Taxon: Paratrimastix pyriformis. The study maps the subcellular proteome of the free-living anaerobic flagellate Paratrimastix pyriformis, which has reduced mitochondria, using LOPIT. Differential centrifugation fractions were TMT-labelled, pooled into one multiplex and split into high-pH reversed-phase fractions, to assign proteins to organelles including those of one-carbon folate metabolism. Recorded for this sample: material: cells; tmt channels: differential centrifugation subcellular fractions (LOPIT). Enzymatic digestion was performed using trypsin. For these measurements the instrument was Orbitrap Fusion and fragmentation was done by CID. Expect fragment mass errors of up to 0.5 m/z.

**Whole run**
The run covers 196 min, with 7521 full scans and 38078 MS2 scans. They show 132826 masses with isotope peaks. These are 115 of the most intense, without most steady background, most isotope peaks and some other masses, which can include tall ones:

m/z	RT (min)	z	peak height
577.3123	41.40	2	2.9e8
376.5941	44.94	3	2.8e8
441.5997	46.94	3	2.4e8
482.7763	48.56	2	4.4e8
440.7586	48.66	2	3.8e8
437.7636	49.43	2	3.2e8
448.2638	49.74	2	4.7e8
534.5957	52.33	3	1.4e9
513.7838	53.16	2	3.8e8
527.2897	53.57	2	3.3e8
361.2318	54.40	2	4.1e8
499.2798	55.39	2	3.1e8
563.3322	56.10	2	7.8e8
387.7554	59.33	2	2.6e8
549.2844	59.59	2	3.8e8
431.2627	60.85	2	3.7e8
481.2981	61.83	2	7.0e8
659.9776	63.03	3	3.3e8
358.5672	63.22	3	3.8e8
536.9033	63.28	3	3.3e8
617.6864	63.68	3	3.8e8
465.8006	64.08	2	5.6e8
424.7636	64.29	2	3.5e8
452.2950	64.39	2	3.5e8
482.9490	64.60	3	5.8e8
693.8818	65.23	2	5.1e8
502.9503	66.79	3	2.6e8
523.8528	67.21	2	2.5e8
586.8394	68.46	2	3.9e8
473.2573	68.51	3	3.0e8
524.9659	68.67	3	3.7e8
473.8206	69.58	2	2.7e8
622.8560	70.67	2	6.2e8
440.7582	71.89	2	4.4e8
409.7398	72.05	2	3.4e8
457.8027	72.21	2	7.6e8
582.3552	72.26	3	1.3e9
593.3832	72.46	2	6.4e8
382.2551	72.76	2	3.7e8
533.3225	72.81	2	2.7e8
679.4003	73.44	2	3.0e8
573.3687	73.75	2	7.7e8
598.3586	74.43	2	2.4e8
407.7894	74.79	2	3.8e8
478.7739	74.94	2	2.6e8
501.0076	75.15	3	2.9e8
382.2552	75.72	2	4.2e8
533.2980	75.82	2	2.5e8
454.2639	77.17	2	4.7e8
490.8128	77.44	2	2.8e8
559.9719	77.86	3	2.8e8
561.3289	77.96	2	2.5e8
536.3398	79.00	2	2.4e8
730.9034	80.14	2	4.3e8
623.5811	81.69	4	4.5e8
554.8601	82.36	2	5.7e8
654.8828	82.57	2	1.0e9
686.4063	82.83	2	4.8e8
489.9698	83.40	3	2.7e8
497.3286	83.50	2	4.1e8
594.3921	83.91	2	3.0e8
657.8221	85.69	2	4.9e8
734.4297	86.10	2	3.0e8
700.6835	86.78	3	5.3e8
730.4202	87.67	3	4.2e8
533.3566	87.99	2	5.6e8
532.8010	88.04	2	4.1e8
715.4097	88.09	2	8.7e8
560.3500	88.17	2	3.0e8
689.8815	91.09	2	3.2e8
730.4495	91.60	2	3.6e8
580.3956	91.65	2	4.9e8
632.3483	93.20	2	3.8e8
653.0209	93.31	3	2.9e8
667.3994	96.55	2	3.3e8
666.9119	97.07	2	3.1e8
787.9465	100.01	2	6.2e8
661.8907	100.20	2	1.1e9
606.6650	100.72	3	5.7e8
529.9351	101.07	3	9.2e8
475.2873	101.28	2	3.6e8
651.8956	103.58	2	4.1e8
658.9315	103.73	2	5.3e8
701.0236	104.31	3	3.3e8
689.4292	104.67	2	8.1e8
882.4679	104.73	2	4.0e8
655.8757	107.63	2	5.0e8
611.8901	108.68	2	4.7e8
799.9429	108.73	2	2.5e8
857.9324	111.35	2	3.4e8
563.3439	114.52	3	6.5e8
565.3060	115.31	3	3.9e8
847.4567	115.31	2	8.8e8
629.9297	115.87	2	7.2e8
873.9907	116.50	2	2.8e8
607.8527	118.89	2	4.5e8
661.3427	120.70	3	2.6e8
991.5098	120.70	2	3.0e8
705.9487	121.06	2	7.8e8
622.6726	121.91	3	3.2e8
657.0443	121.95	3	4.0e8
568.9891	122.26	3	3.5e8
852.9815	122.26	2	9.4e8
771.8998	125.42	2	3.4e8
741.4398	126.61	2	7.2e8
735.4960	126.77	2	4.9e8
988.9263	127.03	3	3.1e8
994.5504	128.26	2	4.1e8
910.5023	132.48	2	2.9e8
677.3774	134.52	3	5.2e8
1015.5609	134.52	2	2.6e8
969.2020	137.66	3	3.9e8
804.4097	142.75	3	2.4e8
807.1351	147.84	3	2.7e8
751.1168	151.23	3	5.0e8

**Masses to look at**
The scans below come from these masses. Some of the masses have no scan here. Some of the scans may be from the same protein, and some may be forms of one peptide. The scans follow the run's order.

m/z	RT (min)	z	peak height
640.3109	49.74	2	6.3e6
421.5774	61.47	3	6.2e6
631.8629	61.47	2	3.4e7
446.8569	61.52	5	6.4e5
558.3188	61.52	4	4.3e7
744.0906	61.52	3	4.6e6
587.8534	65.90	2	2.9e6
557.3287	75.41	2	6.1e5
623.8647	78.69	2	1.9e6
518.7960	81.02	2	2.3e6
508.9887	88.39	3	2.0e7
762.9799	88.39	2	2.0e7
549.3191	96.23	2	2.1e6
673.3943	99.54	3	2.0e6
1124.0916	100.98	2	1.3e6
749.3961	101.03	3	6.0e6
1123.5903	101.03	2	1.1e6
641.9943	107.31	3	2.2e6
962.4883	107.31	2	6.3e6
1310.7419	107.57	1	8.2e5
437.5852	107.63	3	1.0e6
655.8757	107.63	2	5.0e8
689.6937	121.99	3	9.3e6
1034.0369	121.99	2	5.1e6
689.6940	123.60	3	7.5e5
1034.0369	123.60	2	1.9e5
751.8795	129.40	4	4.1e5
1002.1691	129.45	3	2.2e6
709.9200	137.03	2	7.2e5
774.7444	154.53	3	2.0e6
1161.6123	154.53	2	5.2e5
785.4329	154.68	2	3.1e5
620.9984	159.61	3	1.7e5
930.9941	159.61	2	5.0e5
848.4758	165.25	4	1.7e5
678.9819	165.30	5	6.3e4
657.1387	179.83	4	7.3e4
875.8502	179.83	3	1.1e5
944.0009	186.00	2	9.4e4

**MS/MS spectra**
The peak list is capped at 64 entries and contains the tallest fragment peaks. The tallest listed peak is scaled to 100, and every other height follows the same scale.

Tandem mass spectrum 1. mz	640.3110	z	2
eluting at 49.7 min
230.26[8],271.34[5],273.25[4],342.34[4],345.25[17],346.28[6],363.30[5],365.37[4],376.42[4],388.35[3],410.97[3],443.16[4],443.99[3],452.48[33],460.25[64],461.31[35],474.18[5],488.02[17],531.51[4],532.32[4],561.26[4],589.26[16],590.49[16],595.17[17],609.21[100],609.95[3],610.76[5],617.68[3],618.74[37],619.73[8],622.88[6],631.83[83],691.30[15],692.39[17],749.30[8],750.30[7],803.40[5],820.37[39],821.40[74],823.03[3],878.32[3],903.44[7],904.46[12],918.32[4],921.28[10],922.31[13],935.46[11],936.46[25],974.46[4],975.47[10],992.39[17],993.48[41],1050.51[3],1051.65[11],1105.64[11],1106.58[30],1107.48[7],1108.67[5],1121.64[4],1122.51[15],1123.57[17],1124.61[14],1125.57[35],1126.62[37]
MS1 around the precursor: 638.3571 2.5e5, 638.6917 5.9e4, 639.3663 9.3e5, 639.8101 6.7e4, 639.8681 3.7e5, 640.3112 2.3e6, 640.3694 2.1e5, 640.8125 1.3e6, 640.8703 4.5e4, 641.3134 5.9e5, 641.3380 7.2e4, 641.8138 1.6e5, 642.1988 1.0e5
Ions assigned:
| m/z | ion |
|---|---|
| 691.30 | y6 |
| 820.37 | y7 |
| 935.46 | y8 |
| 345.25 | b1 |
| 589.26 | b3 |
| 749.30 | b4 |
| 921.28 | b6 |
| 992.39 | b7 |
| 803.40 | y7-NH3 |
| 918.32 | y8-NH3 |
| 903.44 | b6-H2O |
| 974.46 | b7-H2O |
| 561.26 | a3 |
| 460.25 | y4 or b2 |
Best candidate: [TMT6plex]-DDEC[Carbamidomethyl]ATAIR, 99%

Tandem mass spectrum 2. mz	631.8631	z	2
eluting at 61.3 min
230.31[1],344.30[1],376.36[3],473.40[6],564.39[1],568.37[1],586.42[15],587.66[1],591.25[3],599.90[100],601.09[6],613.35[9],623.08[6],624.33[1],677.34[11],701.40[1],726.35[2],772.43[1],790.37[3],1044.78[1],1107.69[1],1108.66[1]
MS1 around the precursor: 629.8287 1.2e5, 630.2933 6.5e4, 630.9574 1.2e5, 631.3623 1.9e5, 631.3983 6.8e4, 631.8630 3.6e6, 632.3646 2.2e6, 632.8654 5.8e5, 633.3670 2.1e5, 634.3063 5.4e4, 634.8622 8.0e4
Ions assigned:
| m/z | ion |
|---|---|
| 376.36 | y1 |
| 586.42 | y3 |
| 677.34 | b4 |
| 790.37 | b5 |
| 623.08 | p-H2O^2 |
Best candidate: [TMT6plex]-NM[Oxidation]ADLPK[TMT6plex], 99%

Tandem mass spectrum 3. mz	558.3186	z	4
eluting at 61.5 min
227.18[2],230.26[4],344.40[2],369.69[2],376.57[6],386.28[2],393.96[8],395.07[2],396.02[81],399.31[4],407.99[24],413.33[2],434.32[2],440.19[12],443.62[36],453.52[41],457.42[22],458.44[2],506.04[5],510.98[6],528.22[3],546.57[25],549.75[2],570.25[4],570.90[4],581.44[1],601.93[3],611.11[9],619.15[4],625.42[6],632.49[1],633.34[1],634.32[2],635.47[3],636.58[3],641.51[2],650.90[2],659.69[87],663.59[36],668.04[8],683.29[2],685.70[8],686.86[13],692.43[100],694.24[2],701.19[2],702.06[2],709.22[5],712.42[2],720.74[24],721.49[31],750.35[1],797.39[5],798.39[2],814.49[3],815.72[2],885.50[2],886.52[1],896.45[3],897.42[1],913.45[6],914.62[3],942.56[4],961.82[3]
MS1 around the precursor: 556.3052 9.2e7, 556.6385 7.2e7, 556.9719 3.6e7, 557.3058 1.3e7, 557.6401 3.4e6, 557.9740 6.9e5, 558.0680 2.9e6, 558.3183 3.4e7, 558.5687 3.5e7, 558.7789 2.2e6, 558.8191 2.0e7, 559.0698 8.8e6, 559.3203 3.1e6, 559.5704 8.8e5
Ions assigned:
| m/z | ion |
|---|---|
| 396.02 | y3^2 |
| 453.52 | y4^2 |
| 546.57 | y6^2 |
| 611.11 | y7^2 |
| 659.69 | y8^2 |
| 440.19 | y8^3 |
| 814.49 | b4 |
| 913.45 | b5 |
| 457.42 | b5^2 |
| 506.04 | b6^2 |
| 570.25 | b7^2 |
| 663.59 | b9^2 |
| 720.74 | b10^2 |
| 797.39 | b4-NH3 |
| 896.45 | b5-NH3 |
| 407.99 | b4^2 or y7^3 |
| 798.39 | b4-NH3+i |
| 897.42 | b5-NH3+i |
| 914.62 | b5+i |
Best candidate: [TMT6plex]-RWQNVPEADDGK[TMT6plex]K[TMT6plex], 99%

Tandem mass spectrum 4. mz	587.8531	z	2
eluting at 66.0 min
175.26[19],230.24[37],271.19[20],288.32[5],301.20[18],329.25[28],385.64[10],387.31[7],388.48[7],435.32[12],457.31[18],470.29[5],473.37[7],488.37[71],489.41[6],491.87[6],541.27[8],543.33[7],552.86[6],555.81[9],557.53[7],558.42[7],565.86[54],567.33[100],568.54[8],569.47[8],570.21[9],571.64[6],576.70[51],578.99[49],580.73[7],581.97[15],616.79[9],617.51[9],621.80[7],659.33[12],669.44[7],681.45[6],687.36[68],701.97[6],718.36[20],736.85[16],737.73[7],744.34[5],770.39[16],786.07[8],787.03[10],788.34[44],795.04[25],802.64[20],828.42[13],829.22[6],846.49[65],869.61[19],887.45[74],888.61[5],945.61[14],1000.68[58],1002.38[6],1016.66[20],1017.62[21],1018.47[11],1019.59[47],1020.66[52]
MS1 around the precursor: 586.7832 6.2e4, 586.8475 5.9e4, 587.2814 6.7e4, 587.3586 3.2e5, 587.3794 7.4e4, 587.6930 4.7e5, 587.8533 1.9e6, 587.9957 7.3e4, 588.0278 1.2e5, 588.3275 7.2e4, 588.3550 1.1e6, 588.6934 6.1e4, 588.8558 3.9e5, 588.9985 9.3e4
Ions assigned:
| m/z | ion |
|---|---|
| 175.26 | y1 |
| 288.32 | y2 |
| 387.31 | y3 |
| 488.37 | y4 |
| 617.51 | y5 |
| 718.36 | y6 |
| 846.49 | y7 |
| 329.25 | b1 |
| 457.31 | b2 |
| 558.42 | b3 |
| 687.36 | b4 |
| 788.34 | b5 |
| 887.45 | b6 |
| 1000.68 | b7 |
| 271.19 | y2-NH3 |
| 470.29 | y4-H2O |
| 828.42 | y7-H2O |
| 541.27 | b3-NH3 |
| 669.44 | b4-H2O |
| 770.39 | b5-H2O |
| 301.20 | a1 |
| 578.99 | p-H2O^2 |
| 489.41 | y4+i |
| 888.61 | b6+i |
Best candidate: [TMT6plex]-VQTETVLR, 99%

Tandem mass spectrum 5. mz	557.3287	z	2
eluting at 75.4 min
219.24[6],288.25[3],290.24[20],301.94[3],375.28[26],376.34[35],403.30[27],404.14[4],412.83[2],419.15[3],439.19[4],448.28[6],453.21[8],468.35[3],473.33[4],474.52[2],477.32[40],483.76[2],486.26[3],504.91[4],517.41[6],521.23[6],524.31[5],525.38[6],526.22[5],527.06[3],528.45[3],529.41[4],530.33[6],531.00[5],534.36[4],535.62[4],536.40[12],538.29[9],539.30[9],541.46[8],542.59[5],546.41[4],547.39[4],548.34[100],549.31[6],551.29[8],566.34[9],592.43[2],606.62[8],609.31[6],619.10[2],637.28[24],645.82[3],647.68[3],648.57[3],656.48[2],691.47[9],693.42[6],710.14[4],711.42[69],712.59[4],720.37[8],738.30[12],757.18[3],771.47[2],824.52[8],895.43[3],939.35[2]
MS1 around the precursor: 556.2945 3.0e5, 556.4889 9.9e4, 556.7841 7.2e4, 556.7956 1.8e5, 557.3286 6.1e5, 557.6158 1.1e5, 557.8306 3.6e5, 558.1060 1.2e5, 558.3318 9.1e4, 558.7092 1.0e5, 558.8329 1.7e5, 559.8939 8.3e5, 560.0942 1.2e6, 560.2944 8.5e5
Ions assigned:
| m/z | ion |
|---|---|
| 376.34 | y1 |
| 477.32 | y2 |
| 711.42 | y4 |
| 824.52 | y5 |
| 219.24 | b2 |
| 290.24 | b3 |
| 403.30 | b4 |
| 566.34 | b5 |
| 637.28 | b6 |
| 738.30 | b7 |
| 530.33 | y3-H2O |
| 693.42 | y4-H2O |
| 720.37 | b7-H2O |
| 375.28 | a4 |
| 538.29 | a5 |
| 609.31 | a6 |
| 404.14 | b4+i |
| 712.59 | y4+i |
Best candidate: FAAIYATK[TMT6plex], 99%

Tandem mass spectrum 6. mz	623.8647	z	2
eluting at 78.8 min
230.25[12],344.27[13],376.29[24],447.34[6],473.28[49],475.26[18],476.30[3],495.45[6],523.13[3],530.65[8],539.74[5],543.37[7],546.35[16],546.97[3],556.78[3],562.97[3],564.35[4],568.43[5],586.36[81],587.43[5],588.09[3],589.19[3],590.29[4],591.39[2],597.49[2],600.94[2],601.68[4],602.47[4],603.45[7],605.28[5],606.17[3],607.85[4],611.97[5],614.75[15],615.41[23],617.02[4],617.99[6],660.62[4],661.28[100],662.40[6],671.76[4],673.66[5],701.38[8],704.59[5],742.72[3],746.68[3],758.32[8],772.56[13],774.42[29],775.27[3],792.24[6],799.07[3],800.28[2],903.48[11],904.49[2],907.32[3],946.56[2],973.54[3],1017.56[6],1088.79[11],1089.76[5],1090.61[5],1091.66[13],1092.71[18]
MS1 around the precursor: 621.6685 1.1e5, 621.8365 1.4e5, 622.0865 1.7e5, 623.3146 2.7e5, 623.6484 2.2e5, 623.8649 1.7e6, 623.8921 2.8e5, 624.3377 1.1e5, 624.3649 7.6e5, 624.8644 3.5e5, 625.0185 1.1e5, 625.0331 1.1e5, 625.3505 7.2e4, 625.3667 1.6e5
Against scan 2, the neutral mass is about 16.00 Da lighter. Recurring here: that scan's y1 and y3. Moved by the same mass: scan 2's b4 to 661.28, b5 to 774.42.
Ions assigned:
| m/z | ion |
|---|---|
| 376.29 | y1 |
| 473.28 | y2 |
| 586.36 | y3 |
| 701.38 | y4 |
| 772.56 | y5 |
| 903.48 | y6 |
| 344.27 | b1 |
| 475.26 | b2 |
| 546.35 | b3 |
| 661.28 | b4 |
| 774.42 | b5 |
| 568.43 | y3-H2O |
| 447.34 | a2 |
| 614.75 | p-H2O^2 |
| 476.30 | b2+i |
| 587.43 | y3+i |
| 662.40 | b4+i |
| 775.27 | b5+i |
| 904.49 | y6+i |
Best candidate: [TMT6plex]-NMADLPK[TMT6plex], 99%

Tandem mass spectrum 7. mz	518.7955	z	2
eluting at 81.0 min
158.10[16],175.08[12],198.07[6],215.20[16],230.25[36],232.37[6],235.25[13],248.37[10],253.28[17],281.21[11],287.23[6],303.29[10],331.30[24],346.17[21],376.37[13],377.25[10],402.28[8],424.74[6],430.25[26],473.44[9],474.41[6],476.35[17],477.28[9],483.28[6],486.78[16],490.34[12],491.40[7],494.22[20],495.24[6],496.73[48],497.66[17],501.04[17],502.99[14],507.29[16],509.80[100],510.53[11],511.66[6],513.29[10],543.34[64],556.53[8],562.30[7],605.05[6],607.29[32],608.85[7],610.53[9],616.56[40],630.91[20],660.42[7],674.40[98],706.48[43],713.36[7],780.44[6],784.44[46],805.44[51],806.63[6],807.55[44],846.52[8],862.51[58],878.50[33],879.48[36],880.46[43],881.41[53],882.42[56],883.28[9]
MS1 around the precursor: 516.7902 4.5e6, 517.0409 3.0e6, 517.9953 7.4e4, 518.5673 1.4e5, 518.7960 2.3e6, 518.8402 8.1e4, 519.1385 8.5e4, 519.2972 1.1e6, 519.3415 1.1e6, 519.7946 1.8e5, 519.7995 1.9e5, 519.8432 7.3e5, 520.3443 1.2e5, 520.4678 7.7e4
Ions assigned:
| m/z | ion |
|---|---|
| 175.08 | y1 |
| 494.22 | y4 |
| 607.29 | y5 |
| 706.48 | y6 |
| 331.30 | b1 |
| 430.25 | b2 |
| 543.34 | b3 |
| 674.40 | b4 |
| 805.44 | b5 |
| 862.51 | b6 |
| 158.10 | y1-NH3 |
| 346.17 | y3-NH3 |
| 303.29 | a1 |
| 402.28 | a2 |
| 509.80 | p-H2O^2 |
| 495.24 | y4+i |
| 806.63 | b5+i |
Best candidate: [TMT6plex]-TVLMMGR, 99%

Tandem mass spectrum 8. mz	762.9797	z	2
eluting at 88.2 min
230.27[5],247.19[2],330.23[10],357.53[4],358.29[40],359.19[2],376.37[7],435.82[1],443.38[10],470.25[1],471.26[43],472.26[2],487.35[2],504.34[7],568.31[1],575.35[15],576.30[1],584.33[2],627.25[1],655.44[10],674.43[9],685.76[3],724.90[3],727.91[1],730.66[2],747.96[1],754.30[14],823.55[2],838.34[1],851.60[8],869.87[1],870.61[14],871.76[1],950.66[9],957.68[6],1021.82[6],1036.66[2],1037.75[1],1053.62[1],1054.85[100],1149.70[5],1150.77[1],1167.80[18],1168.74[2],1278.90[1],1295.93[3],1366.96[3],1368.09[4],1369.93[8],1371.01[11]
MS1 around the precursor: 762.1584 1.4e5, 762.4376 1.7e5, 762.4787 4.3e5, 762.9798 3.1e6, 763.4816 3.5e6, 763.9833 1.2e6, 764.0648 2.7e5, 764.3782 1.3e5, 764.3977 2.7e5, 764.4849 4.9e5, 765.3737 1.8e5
Ions assigned:
| m/z | ion |
|---|---|
| 376.37 | y1 |
| 504.34 | y2 |
| 575.35 | y3 |
| 674.43 | y4 |
| 870.61 | y6 |
| 957.68 | y7 |
| 1054.85 | y8 |
| 1167.80 | y9 |
| 584.33 | y9^2 |
| 358.29 | b1 |
| 471.26 | b2 |
| 655.44 | b4 |
| 851.60 | b6 |
| 950.66 | b7 |
| 1021.82 | b8 |
| 1149.70 | b9 |
| 1036.66 | y8-H2O |
| 330.23 | a1 |
| 443.38 | a2 |
| 754.30 | p-H2O^2 |
| 359.19 | b1+i |
| 472.26 | b2+i |
| 576.30 | y3+i |
| 871.76 | y6+i |
| 1168.74 | y9+i |
Best candidate: [TMT6plex]-QLPSPVVAQK[TMT6plex], 99%

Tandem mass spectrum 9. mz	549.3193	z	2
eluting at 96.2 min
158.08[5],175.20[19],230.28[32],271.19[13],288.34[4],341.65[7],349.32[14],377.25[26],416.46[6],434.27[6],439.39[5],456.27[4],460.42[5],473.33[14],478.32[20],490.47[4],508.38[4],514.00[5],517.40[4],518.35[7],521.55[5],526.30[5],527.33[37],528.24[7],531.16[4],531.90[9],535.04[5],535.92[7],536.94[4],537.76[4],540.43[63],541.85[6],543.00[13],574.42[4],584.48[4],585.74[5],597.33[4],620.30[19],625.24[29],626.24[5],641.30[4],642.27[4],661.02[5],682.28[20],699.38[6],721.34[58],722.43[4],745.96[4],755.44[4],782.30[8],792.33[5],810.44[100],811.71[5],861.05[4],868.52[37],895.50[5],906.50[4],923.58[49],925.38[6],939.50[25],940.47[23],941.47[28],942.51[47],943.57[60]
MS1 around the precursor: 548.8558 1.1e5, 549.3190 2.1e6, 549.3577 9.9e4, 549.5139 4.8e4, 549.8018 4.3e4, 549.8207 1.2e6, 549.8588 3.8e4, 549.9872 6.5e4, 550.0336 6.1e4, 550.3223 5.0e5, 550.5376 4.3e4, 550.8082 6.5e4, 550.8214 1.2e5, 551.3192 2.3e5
Ions assigned:
| m/z | ion |
|---|---|
| 175.20 | y1 |
| 288.34 | y2 |
| 416.46 | y3 |
| 473.33 | y4 |
| 620.30 | y5 |
| 721.34 | y6 |
| 377.25 | b1 |
| 478.32 | b2 |
| 625.24 | b3 |
| 682.28 | b4 |
| 810.44 | b5 |
| 923.58 | b6 |
| 158.08 | y1-NH3 |
| 271.19 | y2-NH3 |
| 456.27 | y4-NH3 |
| 460.42 | b2-H2O |
| 906.50 | b6-NH3 |
| 349.32 | a1 |
| 597.33 | a3 |
| 540.43 | p-H2O^2 |
| 626.24 | b3+i |
| 722.43 | y6+i |
Best candidate: [TMT6plex]-FTFGQIR, 99%

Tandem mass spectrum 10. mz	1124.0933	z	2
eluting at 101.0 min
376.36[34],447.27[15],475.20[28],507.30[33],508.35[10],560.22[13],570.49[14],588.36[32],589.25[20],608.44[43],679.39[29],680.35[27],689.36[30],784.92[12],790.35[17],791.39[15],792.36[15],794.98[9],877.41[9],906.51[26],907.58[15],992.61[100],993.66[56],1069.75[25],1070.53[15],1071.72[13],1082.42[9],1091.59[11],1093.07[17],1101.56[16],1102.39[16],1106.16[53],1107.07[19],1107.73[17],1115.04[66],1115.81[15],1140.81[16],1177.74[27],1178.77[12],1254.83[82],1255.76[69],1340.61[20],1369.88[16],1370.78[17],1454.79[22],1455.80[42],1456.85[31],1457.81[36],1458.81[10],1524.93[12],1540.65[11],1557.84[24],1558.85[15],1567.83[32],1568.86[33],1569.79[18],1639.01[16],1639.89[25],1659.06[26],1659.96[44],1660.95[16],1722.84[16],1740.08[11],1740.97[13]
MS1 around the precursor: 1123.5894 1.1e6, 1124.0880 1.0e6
Ions assigned:
| m/z | ion |
|---|---|
| 376.36 | y1 |
| 507.30 | y2 |
| 608.44 | y3 |
| 679.39 | y4 |
| 906.51 | y6 |
| 1069.75 | y7 |
| 1140.81 | y8 |
| 1254.83 | y9 |
| 1369.88 | y10 |
| 1557.84 | y12 |
| 1659.06 | y13 |
| 475.20 | b3 |
| 588.36 | b4 |
| 689.36 | b5 |
| 790.35 | b6 |
| 877.41 | b7 |
| 992.61 | b8 |
| 1177.74 | b10 |
| 1340.61 | b11 |
| 1454.79 | b12 |
| 1567.83 | b13 |
| 1639.01 | b14 |
| 1740.08 | b15 |
| 570.49 | b4-H2O |
| 1722.84 | b15-NH3 |
| 447.27 | a3 |
| 1115.04 | p-H2O^2 |
| 508.35 | y2+i |
| 907.58 | y6+i |
| 993.66 | b8+i |
| 1178.77 | b10+i |
| 1255.76 | y9+i |
| 1558.85 | y12+i |
| 1568.86 | b13+i |
| 1740.97 | b15+i |
Best candidate: [TMT6plex]-SGTITTSDNAYNIATMK[TMT6plex] isolated at M+1, 98%

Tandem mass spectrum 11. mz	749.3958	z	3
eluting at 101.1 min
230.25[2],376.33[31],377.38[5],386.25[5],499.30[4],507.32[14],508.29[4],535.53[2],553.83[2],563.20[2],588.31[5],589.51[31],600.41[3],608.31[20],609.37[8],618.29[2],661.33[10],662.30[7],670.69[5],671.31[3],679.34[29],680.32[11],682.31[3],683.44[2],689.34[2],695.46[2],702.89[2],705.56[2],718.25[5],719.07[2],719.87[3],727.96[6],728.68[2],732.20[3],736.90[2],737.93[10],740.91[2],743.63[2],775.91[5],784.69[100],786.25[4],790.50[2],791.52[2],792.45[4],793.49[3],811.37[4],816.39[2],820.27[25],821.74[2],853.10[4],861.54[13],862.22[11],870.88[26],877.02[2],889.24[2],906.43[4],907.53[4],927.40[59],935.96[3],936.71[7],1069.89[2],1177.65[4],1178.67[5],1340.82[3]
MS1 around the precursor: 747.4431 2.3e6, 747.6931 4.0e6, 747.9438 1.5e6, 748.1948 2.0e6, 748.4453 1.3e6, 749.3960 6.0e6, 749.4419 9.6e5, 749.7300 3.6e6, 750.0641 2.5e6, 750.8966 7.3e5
Ions assigned:
| m/z | ion |
|---|---|
| 376.33 | y1 |
| 507.32 | y2 |
| 608.31 | y3 |
| 679.34 | y4 |
| 792.45 | y5 |
| 906.43 | y6 |
| 588.31 | b4 |
| 689.34 | b5 |
| 790.50 | b6 |
| 553.83 | b9^2 |
| 1177.65 | b10 |
| 589.51 | b10^2 |
| 727.96 | b12^2 |
| 784.69 | b13^2 |
| 820.27 | b14^2 |
| 870.88 | b15^2 |
| 935.96 | b16^2 |
| 861.54 | b15-H2O^2 |
| 927.40 | b16-H2O^2 |
| 661.33 | y4-H2O or a5 |
| 377.38 | y1+i |
| 508.29 | y2+i |
| 609.37 | y3+i |
| 680.32 | y4+i |
| 793.49 | y5+i |
Best candidate: [TMT6plex]-SGTITTSDNAYNIATMK[TMT6plex], 99%

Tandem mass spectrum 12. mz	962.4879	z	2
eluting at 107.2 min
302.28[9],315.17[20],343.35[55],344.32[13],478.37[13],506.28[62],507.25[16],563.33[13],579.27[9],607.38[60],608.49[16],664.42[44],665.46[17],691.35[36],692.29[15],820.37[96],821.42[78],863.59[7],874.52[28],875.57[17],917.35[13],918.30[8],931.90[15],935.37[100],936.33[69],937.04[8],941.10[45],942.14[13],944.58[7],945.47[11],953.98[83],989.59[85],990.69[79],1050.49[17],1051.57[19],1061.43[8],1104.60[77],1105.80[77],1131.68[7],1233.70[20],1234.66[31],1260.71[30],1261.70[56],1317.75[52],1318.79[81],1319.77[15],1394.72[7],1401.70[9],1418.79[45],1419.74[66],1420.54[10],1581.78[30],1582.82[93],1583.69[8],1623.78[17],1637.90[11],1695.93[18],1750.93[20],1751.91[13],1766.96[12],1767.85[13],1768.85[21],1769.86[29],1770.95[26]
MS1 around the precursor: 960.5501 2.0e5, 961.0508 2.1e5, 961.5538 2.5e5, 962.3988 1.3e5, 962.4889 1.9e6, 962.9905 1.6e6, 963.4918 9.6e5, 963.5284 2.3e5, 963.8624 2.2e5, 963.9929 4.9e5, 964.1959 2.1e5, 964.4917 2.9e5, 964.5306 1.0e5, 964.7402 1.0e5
Compared with scan 1, the neutral mass is about 644.35 Da heavier. Shared peaks include that scan's y6, y7 and y8. Shifted by that mass: scan 1's b1 to 989.59 (b7 here), b3 to 1233.70 (b9 here).
Ions assigned:
| m/z | ion |
|---|---|
| 691.35 | y6 |
| 820.37 | y7 |
| 935.37 | y8 |
| 1050.49 | y9 |
| 1260.71 | y11 |
| 1317.75 | y12 |
| 1418.79 | y13 |
| 1581.78 | y14 |
| 343.35 | b1 |
| 506.28 | b2 |
| 607.38 | b3 |
| 664.42 | b4 |
| 874.52 | b6 |
| 989.59 | b7 |
| 1104.60 | b8 |
| 1233.70 | b9 |
| 917.35 | y8-H2O |
| 1401.70 | y13-NH3 |
| 315.17 | a1 |
| 478.37 | a2 |
| 579.27 | a3 |
| 953.98 | p-H2O^2 |
| 507.25 | b2+i |
| 608.49 | b3+i |
| 665.46 | b4+i |
| 692.29 | y6+i |
| 875.57 | b6+i |
| 918.30 | y8-H2O+i |
| 936.33 | y8+i |
Best candidate: [TMT6plex]-LYTGPLDDEC[Carbamidomethyl]ATAIR, 99%

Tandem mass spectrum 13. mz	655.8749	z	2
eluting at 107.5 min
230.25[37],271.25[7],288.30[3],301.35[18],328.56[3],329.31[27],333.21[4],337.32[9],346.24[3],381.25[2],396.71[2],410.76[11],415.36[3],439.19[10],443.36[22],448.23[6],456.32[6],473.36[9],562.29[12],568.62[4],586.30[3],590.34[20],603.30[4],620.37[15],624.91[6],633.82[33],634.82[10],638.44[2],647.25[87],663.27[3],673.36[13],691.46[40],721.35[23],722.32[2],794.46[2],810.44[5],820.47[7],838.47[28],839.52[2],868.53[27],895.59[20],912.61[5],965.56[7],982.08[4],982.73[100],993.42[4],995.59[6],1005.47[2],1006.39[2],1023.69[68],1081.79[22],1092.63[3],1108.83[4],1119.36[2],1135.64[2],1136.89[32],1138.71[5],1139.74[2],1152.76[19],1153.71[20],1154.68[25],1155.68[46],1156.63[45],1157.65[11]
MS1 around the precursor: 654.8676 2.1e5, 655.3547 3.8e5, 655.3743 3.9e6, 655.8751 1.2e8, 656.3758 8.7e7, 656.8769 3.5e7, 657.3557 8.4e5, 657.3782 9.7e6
Against scan 9, the neutral mass is about 213.11 Da heavier. Recurring here: that scan's y2, y4, y5 and y6. Shifted by that mass: that scan's b1 to 590.34 (b3 here), b2 to 691.46 (b4 here), b3 to 838.47 (b5 here), b4 to 895.59 (b6 here), b5 to 1023.69 (b7 here).
Ions assigned:
| m/z | ion |
|---|---|
| 288.30 | y2 |
| 473.36 | y4 |
| 620.37 | y5 |
| 721.35 | y6 |
| 868.53 | y7 |
| 982.73 | y8 |
| 329.31 | b1 |
| 443.36 | b2 |
| 590.34 | b3 |
| 691.46 | b4 |
| 838.47 | b5 |
| 895.59 | b6 |
| 1023.69 | b7 |
| 1136.89 | b8 |
| 271.25 | y2-NH3 |
| 456.32 | y4-NH3 |
| 603.30 | y5-NH3 |
| 965.56 | y8-NH3 |
| 673.36 | b4-H2O |
| 820.47 | b5-H2O |
| 1005.47 | b7-H2O |
| 301.35 | a1 |
| 415.36 | a2 |
| 562.29 | a3 |
| 995.59 | a7 |
| 647.25 | p-H2O^2 |
| 722.32 | y6+i |
| 839.52 | b5+i |
Best candidate: [TMT6plex]-VNFTFGQIR, 99%

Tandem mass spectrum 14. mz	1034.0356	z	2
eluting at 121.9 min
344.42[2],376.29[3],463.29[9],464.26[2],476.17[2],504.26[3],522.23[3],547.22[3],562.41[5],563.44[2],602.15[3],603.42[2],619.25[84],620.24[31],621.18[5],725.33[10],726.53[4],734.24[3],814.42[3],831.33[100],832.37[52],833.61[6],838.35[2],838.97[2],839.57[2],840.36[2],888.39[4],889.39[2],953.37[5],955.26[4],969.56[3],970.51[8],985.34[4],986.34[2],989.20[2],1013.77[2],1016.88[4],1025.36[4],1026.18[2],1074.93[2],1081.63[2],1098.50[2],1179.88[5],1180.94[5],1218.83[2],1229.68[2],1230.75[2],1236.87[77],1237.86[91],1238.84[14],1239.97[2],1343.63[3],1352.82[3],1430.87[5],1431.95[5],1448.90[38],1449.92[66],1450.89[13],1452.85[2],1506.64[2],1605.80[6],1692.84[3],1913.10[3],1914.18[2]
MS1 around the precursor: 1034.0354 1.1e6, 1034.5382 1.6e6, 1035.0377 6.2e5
Ions assigned:
| m/z | ion |
|---|---|
| 376.29 | y1 |
| 463.29 | y2 |
| 562.41 | y3 |
| 725.33 | y4 |
| 838.35 | y5 |
| 969.56 | y6 |
| 1179.88 | y8 |
| 1236.87 | y9 |
| 1448.90 | y11 |
| 504.26 | b2 |
| 619.25 | b3 |
| 831.33 | b5 |
| 888.39 | b6 |
| 985.34 | b7 |
| 1098.50 | b8 |
| 1229.68 | b9 |
| 1218.83 | y9-H2O |
| 1430.87 | y11-H2O |
| 602.15 | b3-NH3 |
| 814.42 | b5-NH3 |
| 1081.63 | b8-NH3 |
| 476.17 | a2 |
| 464.26 | y2+i |
| 563.44 | y3+i |
| 620.24 | b3+i |
| 726.53 | y4+i |
| 832.37 | b5+i |
| 889.39 | b6+i |
| 986.34 | b7+i |
Best candidate: [TMT6plex]-NC[Carbamidomethyl]DPN[Deamidated]GPLMLYVSK[TMT6plex], 99%

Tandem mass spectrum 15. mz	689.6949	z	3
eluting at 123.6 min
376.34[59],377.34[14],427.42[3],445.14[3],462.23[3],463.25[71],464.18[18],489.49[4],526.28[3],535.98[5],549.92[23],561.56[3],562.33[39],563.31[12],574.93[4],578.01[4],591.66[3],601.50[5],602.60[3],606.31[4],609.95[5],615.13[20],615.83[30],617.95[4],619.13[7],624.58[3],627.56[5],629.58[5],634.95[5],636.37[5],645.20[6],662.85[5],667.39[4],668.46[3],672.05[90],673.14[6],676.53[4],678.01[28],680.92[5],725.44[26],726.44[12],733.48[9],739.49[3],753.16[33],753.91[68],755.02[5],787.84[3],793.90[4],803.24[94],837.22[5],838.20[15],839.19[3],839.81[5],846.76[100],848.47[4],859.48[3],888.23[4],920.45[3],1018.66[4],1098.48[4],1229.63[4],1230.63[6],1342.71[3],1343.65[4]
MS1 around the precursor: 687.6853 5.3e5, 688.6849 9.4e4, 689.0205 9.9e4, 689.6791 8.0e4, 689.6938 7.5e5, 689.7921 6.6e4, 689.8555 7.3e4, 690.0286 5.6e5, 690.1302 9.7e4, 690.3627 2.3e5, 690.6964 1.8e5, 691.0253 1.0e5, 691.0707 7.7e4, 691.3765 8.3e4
The same neutral mass as scan 14, in a different charge state, but 2 min later. The peaks in common include that scan's b6, b8, b9, y1, y2, y3 and y4.
Ions assigned:
| m/z | ion |
|---|---|
| 376.34 | y1 |
| 463.25 | y2 |
| 562.33 | y3 |
| 725.44 | y4 |
| 676.53 | y10^2 |
| 888.23 | b6 |
| 1098.48 | b8 |
| 549.92 | b8^2 |
| 1229.63 | b9 |
| 615.13 | b9^2 |
| 1342.71 | b10 |
| 672.05 | b10^2 |
| 753.16 | b11^2 |
| 803.24 | b12^2 |
| 846.76 | b13^2 |
| 838.20 | y5 or b13-NH3^2 |
| 377.34 | y1+i |
| 464.18 | y2+i |
| 563.31 | y3+i |
| 726.44 | y4+i |
Best candidate: [TMT6plex]-NC[Carbamidomethyl]DPN[Deamidated]GPLMLYVSK[TMT6plex], 90% / [TMT6plex]-N[Deamidated]C[Carbamidomethyl]DPNGPLMLYVSK[TMT6plex], 5%
Localization is not certain.

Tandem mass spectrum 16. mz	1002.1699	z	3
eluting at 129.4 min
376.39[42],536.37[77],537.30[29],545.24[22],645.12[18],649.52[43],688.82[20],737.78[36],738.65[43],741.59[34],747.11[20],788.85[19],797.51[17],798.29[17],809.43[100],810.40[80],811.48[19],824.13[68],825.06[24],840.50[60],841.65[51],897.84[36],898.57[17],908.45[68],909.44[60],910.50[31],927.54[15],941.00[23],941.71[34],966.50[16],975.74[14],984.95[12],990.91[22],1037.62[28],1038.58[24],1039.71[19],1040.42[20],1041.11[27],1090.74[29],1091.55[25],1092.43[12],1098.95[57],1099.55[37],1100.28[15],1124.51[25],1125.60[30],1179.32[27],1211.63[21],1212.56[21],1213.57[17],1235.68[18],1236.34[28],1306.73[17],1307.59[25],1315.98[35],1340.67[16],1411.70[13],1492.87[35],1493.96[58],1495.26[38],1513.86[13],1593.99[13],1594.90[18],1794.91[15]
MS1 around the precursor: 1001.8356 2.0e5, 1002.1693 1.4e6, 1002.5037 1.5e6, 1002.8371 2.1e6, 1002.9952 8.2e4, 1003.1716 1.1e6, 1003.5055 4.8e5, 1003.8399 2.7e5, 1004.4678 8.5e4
Ions assigned:
| m/z | ion |
|---|---|
| 376.39 | y1 |
| 536.37 | y2 |
| 649.52 | y3 |
| 809.43 | y4 |
| 908.45 | y5 |
| 1037.62 | y6 |
| 1124.51 | y7 |
| 1211.63 | y8 |
| 1340.67 | y9 |
| 1411.70 | y10 |
| 545.24 | b3 |
| 741.59 | b5 |
| 840.50 | b6 |
| 927.54 | b7 |
| 1090.74 | b8 |
| 1306.73 | b10 |
| 1492.87 | b12 |
| 747.11 | b12^2 |
| 1593.99 | b13 |
| 897.84 | b15^2 |
| 941.00 | b16^2 |
| 984.95 | b17^2 |
| 1098.95 | b19^2 |
| 1594.90 | y12-NH3 |
| 824.13 | b14-H2O^2 |
| 975.74 | b17-H2O^2 |
| 797.51 | b13^2 or y12-H2O^2 |
| 537.30 | y2+i |
| 1091.55 | b8+i |
Best candidate: [TMT6plex]-ISDPVVSYSESVTAESSEVC[Carbamidomethyl]LC[Carbamidomethyl]K[TMT6plex], 99%

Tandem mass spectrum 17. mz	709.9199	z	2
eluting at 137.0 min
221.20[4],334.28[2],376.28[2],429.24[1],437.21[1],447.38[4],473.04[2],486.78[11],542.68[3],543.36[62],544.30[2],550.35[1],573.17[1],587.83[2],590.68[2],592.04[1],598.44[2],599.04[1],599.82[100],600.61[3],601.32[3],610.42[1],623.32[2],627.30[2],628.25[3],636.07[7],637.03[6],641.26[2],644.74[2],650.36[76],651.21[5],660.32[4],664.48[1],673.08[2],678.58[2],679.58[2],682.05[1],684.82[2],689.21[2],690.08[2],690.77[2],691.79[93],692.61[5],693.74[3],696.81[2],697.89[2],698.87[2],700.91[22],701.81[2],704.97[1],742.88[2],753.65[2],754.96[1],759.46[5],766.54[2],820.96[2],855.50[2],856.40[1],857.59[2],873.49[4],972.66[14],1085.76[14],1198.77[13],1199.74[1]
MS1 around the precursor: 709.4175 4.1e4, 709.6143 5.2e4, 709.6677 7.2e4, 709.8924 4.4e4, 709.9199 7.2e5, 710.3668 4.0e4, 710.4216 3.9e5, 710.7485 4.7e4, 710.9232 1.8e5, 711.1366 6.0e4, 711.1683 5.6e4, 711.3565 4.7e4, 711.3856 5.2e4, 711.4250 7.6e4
Ions assigned:
| m/z | ion |
|---|---|
| 221.20 | y2 |
| 447.38 | y4 |
| 873.49 | b6 |
| 972.66 | b7 |
| 1085.76 | b8 |
| 1198.77 | b9 |
| 700.91 | p-H2O^2 |
| 1199.74 | b9+i |
Best candidate: [TMT6plex]-TIESVNVLITT, 90%

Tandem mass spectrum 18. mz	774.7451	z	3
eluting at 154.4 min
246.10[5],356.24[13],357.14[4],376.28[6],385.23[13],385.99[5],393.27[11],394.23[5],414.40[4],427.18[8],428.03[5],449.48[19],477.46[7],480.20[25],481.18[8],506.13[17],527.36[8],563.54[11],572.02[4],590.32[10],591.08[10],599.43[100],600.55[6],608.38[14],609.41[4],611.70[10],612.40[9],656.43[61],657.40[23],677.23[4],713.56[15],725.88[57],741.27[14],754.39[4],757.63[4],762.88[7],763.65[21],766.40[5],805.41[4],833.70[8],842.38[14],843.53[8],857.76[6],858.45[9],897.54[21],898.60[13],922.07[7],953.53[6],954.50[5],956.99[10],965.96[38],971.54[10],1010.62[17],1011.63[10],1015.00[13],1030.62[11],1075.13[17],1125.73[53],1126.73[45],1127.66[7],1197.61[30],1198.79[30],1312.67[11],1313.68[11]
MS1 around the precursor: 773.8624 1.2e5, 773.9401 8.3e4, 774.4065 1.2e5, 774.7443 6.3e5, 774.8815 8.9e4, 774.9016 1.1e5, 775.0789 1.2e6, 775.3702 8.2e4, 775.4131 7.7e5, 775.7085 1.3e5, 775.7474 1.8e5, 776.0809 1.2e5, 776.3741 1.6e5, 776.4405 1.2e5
Ions assigned:
| m/z | ion |
|---|---|
| 246.10 | y2 |
| 393.27 | y3 |
| 480.20 | y4 |
| 608.38 | y5 |
| 842.38 | y7 |
| 971.54 | y8 |
| 1197.61 | y10 |
| 599.43 | y10^2 |
| 1312.67 | y11 |
| 713.56 | y12^2 |
| 414.40 | b2 |
| 527.36 | b3 |
| 656.43 | b4 |
| 385.23 | b5^2 |
| 897.54 | b6 |
| 449.48 | b6^2 |
| 1010.62 | b7 |
| 1125.73 | b8 |
| 563.54 | b8^2 |
| 741.27 | b11^2 |
| 858.45 | b13^2 |
| 922.07 | b14^2 |
| 965.96 | b15^2 |
| 376.28 | y3-NH3 |
| 754.39 | y6-NH3 |
| 953.53 | y8-H2O |
| 590.32 | y5-H2O or y10-H2O^2 |
| 481.18 | y4+i |
| 609.41 | y5+i |
| 657.40 | b4+i |
| 843.53 | y7+i |
| 1126.73 | b8+i |
| 1313.68 | y11+i |
Best candidate: [TMT6plex]-ALLELQLDPEEAYQSFAR, 99%

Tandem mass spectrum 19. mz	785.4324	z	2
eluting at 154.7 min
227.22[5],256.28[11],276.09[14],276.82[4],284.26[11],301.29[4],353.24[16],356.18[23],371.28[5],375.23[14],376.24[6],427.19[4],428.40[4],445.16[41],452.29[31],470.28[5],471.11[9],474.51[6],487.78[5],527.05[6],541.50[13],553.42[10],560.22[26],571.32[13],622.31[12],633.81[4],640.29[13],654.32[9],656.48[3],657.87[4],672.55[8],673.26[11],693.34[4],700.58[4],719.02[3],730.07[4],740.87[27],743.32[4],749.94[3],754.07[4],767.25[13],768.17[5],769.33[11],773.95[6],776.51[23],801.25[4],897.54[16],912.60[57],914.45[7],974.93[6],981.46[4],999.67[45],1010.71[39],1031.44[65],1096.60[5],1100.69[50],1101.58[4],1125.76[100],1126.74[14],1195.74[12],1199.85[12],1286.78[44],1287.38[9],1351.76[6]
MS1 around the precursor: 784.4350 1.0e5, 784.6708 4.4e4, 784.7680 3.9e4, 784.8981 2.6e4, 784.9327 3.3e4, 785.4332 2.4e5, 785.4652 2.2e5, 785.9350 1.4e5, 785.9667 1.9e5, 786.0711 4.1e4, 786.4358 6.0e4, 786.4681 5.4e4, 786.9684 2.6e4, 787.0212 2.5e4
Against scan 18, this peptide measures about 752.36 Da lighter. Recurring here: scan 18's b4, b6, b7 and b8. Moved by the same mass: scan 18's y10 to 445.16 (y4 here), y11 to 560.22 (y5 here).
Ions assigned:
| m/z | ion |
|---|---|
| 445.16 | y4 |
| 560.22 | y5 |
| 673.26 | y6 |
| 801.25 | y7 |
| 914.45 | y8 |
| 301.29 | b1 |
| 656.48 | b4 |
| 897.54 | b6 |
| 1010.71 | b7 |
| 1125.76 | b8 |
| 1351.76 | b10 |
| 427.19 | y4-H2O |
| 776.51 | p-H2O^2 |
| 1126.74 | b8+i |
Best candidate: [TMT6plex]-ALLELQLDPEEA, 99%

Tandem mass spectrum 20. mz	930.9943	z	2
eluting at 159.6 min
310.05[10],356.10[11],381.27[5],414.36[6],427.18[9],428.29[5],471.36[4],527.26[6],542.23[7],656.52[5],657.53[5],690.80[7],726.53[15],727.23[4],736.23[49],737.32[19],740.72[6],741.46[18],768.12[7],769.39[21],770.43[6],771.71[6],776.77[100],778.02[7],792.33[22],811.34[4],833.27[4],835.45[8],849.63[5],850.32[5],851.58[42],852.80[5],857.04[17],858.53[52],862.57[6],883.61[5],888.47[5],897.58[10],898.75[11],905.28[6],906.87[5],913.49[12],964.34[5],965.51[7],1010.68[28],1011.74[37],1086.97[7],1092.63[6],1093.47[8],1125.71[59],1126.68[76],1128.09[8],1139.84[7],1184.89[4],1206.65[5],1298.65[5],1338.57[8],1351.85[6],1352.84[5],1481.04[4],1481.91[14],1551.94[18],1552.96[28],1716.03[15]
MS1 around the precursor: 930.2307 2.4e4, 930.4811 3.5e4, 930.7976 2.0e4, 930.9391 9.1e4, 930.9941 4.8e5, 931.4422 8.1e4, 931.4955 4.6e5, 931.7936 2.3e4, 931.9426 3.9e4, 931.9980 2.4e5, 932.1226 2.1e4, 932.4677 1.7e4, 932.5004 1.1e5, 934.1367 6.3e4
Relative to scan 19, this peptide measures about 291.12 Da heavier. Recurring here: that scan's b4, b6, b7, b8 and b10. Shifted by that mass: that scan's y4 to 736.23 (y6 here), y5 to 851.58 (y7 here), y6 to 964.34 (y8 here), y7 to 1092.63 (y9 here).
Ions assigned:
| m/z | ion |
|---|---|
| 310.05 | y2 |
| 381.27 | y3 |
| 736.23 | y6 |
| 851.58 | y7 |
| 964.34 | y8 |
| 1092.63 | y9 |
| 414.36 | b2 |
| 527.26 | b3 |
| 656.52 | b4 |
| 769.39 | b5 |
| 897.58 | b6 |
| 1010.68 | b7 |
| 1125.71 | b8 |
| 1351.85 | b10 |
| 1481.04 | b11 |
| 1551.94 | b12 |
| 833.27 | y7-H2O |
| 741.46 | a5 |
| 737.32 | y6+i |
| 770.43 | b5+i |
| 1352.84 | b10+i |
Best candidate: [TMT6plex]-ALLELQLDPEEAYQ, 99%

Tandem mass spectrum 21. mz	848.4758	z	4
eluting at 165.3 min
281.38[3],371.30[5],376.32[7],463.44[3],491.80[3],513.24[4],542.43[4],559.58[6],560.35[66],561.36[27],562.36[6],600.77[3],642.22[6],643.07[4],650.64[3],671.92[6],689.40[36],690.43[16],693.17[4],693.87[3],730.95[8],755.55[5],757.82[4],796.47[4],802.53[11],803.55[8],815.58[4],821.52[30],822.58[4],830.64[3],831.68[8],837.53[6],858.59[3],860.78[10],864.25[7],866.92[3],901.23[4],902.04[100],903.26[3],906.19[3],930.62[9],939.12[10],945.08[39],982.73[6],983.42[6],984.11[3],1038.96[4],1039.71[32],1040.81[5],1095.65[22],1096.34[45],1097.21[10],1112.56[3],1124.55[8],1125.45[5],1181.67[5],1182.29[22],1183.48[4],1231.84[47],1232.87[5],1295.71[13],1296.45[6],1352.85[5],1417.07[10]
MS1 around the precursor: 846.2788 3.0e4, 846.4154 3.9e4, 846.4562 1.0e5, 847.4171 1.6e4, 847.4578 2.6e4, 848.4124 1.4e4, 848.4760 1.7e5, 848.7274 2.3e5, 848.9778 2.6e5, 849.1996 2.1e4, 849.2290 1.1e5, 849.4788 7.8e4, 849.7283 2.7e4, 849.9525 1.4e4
Ions assigned:
| m/z | ion |
|---|---|
| 376.32 | y1 |
| 463.44 | y2 |
| 560.35 | y3 |
| 689.40 | y4 |
| 802.53 | y5 |
| 930.62 | y6 |
| 860.78 | b13^2 |
| 982.73 | b15^2 |
| 1095.65 | b17^2 |
| 1124.55 | b18^2 |
| 542.43 | y3-H2O |
| 561.36 | y3+i |
| 690.43 | y4+i |
Best candidate: [TMT6plex]-TIESVNVLITTYRDELLGDVQIEPSK[TMT6plex], 99%

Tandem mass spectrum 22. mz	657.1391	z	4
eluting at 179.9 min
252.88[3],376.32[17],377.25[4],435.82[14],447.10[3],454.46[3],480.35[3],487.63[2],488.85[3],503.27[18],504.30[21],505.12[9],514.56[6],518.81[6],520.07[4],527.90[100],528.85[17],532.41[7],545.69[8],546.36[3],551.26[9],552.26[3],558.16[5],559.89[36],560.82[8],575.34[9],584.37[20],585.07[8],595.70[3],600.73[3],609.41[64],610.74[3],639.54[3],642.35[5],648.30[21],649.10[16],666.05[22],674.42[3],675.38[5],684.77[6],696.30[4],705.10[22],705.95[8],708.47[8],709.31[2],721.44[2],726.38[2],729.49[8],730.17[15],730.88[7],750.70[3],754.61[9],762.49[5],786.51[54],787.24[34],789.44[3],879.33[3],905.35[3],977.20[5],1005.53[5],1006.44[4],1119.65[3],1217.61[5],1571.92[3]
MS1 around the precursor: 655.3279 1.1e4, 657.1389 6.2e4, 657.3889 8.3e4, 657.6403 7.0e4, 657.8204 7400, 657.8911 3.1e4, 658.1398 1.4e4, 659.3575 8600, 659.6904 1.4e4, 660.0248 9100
Against scan 8, this peptide measures about 1100.58 Da heavier. The peaks in common include that scan's y1, y2, y3, y4 and y9^2. Moved by the same mass: that scan's b2 to 1571.92 (b12 here).
Ions assigned:
| m/z | ion |
|---|---|
| 376.32 | y1 |
| 504.30 | y2 |
| 575.34 | y3 |
| 674.42 | y4 |
| 435.82 | y6^2 |
| 527.90 | y8^2 |
| 584.37 | y9^2 |
| 648.30 | y10^2 |
| 705.10 | y11^2 |
| 754.61 | y12^2 |
| 503.27 | b3 |
| 729.49 | b5 |
| 1005.53 | b7 |
| 559.89 | b8^2 |
| 1217.61 | b9 |
| 609.41 | b9^2 |
| 666.05 | b10^2 |
| 730.17 | b11^2 |
| 1571.92 | b12 |
| 786.51 | b12^2 |
| 639.54 | y10-H2O^2 |
| 377.25 | y1+i |
| 505.12 | y2+i |
| 1006.44 | b7+i |
Best candidate: [TMT6plex]-ADSLLEM[Oxidation]IVLQLPSPVVAQK[TMT6plex], 99%

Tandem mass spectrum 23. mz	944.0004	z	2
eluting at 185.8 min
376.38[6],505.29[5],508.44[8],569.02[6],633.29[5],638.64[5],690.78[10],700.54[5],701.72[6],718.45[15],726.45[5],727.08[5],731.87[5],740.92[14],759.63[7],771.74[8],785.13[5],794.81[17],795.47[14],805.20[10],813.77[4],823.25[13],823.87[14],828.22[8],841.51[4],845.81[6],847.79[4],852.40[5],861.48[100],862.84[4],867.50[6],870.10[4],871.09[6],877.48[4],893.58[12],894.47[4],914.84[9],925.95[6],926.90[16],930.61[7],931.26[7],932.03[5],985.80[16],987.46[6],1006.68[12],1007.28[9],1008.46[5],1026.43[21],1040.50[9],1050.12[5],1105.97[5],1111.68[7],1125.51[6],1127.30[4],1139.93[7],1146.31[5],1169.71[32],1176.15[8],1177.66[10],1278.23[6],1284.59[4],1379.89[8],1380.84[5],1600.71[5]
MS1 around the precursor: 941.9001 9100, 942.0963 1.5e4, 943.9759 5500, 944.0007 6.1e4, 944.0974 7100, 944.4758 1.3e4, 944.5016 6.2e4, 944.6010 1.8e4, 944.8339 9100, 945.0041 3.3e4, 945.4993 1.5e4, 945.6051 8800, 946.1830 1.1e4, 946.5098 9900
Ions assigned:
| m/z | ion |
|---|---|
| 508.44 | y4 |
| 718.45 | y6 |
| 505.29 | b3 |
| 633.29 | b4 |
| 893.58 | b6 |
| 1040.50 | b7 |
| 1169.71 | b8 |
| 1379.89 | b10 |
| 700.54 | y6-H2O |
| 894.47 | b6+i |
| 1380.84 | b10+i |
Best candidate: [TMT6plex]-GFAQFIM[Oxidation]EPITQIF, 90%

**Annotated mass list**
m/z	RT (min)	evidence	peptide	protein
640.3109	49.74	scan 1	[TMT6plex]-DDEC[Carbamidomethyl]ATAIR	Elongation factor 2 (A0ABQ8UCI6)
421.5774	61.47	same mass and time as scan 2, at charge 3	[TMT6plex]-NM[Oxidation]ADLPK[TMT6plex]	Elongation factor 2 (A0ABQ8UCI6)
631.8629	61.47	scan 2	[TMT6plex]-NM[Oxidation]ADLPK[TMT6plex]	Elongation factor 2 (A0ABQ8UCI6)
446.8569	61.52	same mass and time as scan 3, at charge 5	[TMT6plex]-RWQNVPEADDGK[TMT6plex]K[TMT6plex]	Elongation factor 2 (A0ABQ8UCI6)
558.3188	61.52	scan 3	[TMT6plex]-RWQNVPEADDGK[TMT6plex]K[TMT6plex]	Elongation factor 2 (A0ABQ8UCI6)
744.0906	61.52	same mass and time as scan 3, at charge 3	[TMT6plex]-RWQNVPEADDGK[TMT6plex]K[TMT6plex]	Elongation factor 2 (A0ABQ8UCI6)
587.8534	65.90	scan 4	[TMT6plex]-VQTETVLR	Elongation factor 2 (A0ABQ8UCI6)
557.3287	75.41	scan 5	FAAIYATK[TMT6plex]	Elongation factor 2 (A0ABQ8UCI6)
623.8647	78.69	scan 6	[TMT6plex]-NMADLPK[TMT6plex]	Elongation factor 2 (A0ABQ8UCI6)
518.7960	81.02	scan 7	[TMT6plex]-TVLMMGR	Elongation factor 2 (A0ABQ8UCI6)
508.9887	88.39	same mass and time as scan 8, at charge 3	[TMT6plex]-QLPSPVVAQK[TMT6plex]	Elongation factor 2 (A0ABQ8UCI6)
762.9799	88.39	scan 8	[TMT6plex]-QLPSPVVAQK[TMT6plex]	Elongation factor 2 (A0ABQ8UCI6)
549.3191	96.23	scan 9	[TMT6plex]-FTFGQIR	Elongation factor 2 (A0ABQ8UCI6)
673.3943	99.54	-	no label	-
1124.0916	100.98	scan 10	[TMT6plex]-SGTITTSDNAYNIATMK[TMT6plex] isolated at M+1	Elongation factor 2 (A0ABQ8UCI6)
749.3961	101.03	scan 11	[TMT6plex]-SGTITTSDNAYNIATMK[TMT6plex]	Elongation factor 2 (A0ABQ8UCI6)
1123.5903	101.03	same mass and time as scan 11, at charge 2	[TMT6plex]-SGTITTSDNAYNIATMK[TMT6plex]	Elongation factor 2 (A0ABQ8UCI6)
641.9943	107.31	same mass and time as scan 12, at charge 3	[TMT6plex]-LYTGPLDDEC[Carbamidomethyl]ATAIR	Elongation factor 2 (A0ABQ8UCI6)
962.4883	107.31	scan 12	[TMT6plex]-LYTGPLDDEC[Carbamidomethyl]ATAIR	Elongation factor 2 (A0ABQ8UCI6)
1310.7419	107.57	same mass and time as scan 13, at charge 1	[TMT6plex]-VNFTFGQIR	Elongation factor 2 (A0ABQ8UCI6)
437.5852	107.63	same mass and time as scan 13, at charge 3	[TMT6plex]-VNFTFGQIR	Elongation factor 2 (A0ABQ8UCI6)
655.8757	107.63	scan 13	[TMT6plex]-VNFTFGQIR	Elongation factor 2 (A0ABQ8UCI6)
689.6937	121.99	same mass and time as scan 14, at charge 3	[TMT6plex]-NC[Carbamidomethyl]DPN[Deamidated]GPLMLYVSK[TMT6plex]	Elongation factor 2 (A0ABQ8UCI6)
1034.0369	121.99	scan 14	[TMT6plex]-NC[Carbamidomethyl]DPN[Deamidated]GPLMLYVSK[TMT6plex]	Elongation factor 2 (A0ABQ8UCI6)
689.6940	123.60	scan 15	[TMT6plex]-NC[Carbamidomethyl]DPN[Deamidated]GPLMLYVSK[TMT6plex] (site uncertain)	Elongation factor 2 (A0ABQ8UCI6)
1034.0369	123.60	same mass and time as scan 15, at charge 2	[TMT6plex]-NC[Carbamidomethyl]DPN[Deamidated]GPLMLYVSK[TMT6plex] (site uncertain)	Elongation factor 2 (A0ABQ8UCI6)
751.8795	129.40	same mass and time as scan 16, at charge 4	[TMT6plex]-ISDPVVSYSESVTAESSEVC[Carbamidomethyl]LC[Carbamidomethyl]K[TMT6plex]	Elongation factor 2 (A0ABQ8UCI6)
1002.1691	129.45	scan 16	[TMT6plex]-ISDPVVSYSESVTAESSEVC[Carbamidomethyl]LC[Carbamidomethyl]K[TMT6plex]	Elongation factor 2 (A0ABQ8UCI6)
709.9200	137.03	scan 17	[TMT6plex]-TIESVNVLITT	Elongation factor 2 (A0ABQ8UCI6)
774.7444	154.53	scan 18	[TMT6plex]-ALLELQLDPEEAYQSFAR	Elongation factor 2 (A0ABQ8UCI6)
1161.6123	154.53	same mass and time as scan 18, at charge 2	[TMT6plex]-ALLELQLDPEEAYQSFAR	Elongation factor 2 (A0ABQ8UCI6)
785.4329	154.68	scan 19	[TMT6plex]-ALLELQLDPEEA	Elongation factor 2 (A0ABQ8UCI6)
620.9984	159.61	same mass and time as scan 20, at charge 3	[TMT6plex]-ALLELQLDPEEAYQ	Elongation factor 2 (A0ABQ8UCI6)
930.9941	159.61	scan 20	[TMT6plex]-ALLELQLDPEEAYQ	Elongation factor 2 (A0ABQ8UCI6)
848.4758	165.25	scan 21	[TMT6plex]-TIESVNVLITTYRDELLGDVQIEPSK[TMT6plex]	Elongation factor 2 (A0ABQ8UCI6)
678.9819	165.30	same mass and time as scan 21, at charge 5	[TMT6plex]-TIESVNVLITTYRDELLGDVQIEPSK[TMT6plex]	Elongation factor 2 (A0ABQ8UCI6)
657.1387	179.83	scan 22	[TMT6plex]-ADSLLEM[Oxidation]IVLQLPSPVVAQK[TMT6plex]	Elongation factor 2 (A0ABQ8UCI6)
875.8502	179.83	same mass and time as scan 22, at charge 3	[TMT6plex]-ADSLLEM[Oxidation]IVLQLPSPVVAQK[TMT6plex]	Elongation factor 2 (A0ABQ8UCI6)
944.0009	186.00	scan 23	[TMT6plex]-GFAQFIM[Oxidation]EPITQIF	Elongation factor 2 (A0ABQ8UCI6)

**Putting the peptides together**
- Scans 1, 2, 3, 4, 5, 6, 7, 8, 9, 10, 11, 12, 13, 14, 15, 16, 17, 18, 19, 20, 21, 22 and 23: 20 peptides of Elongation factor 2 (PAPYR_8680, A0ABQ8UCI6). These scans cover residues 71-79, 198-205, 224-267, 286-293, 317-329, 333-346, 392-411, 417-445, 494-500, 526-542, 557-563 and 616-638 of its 902 residues.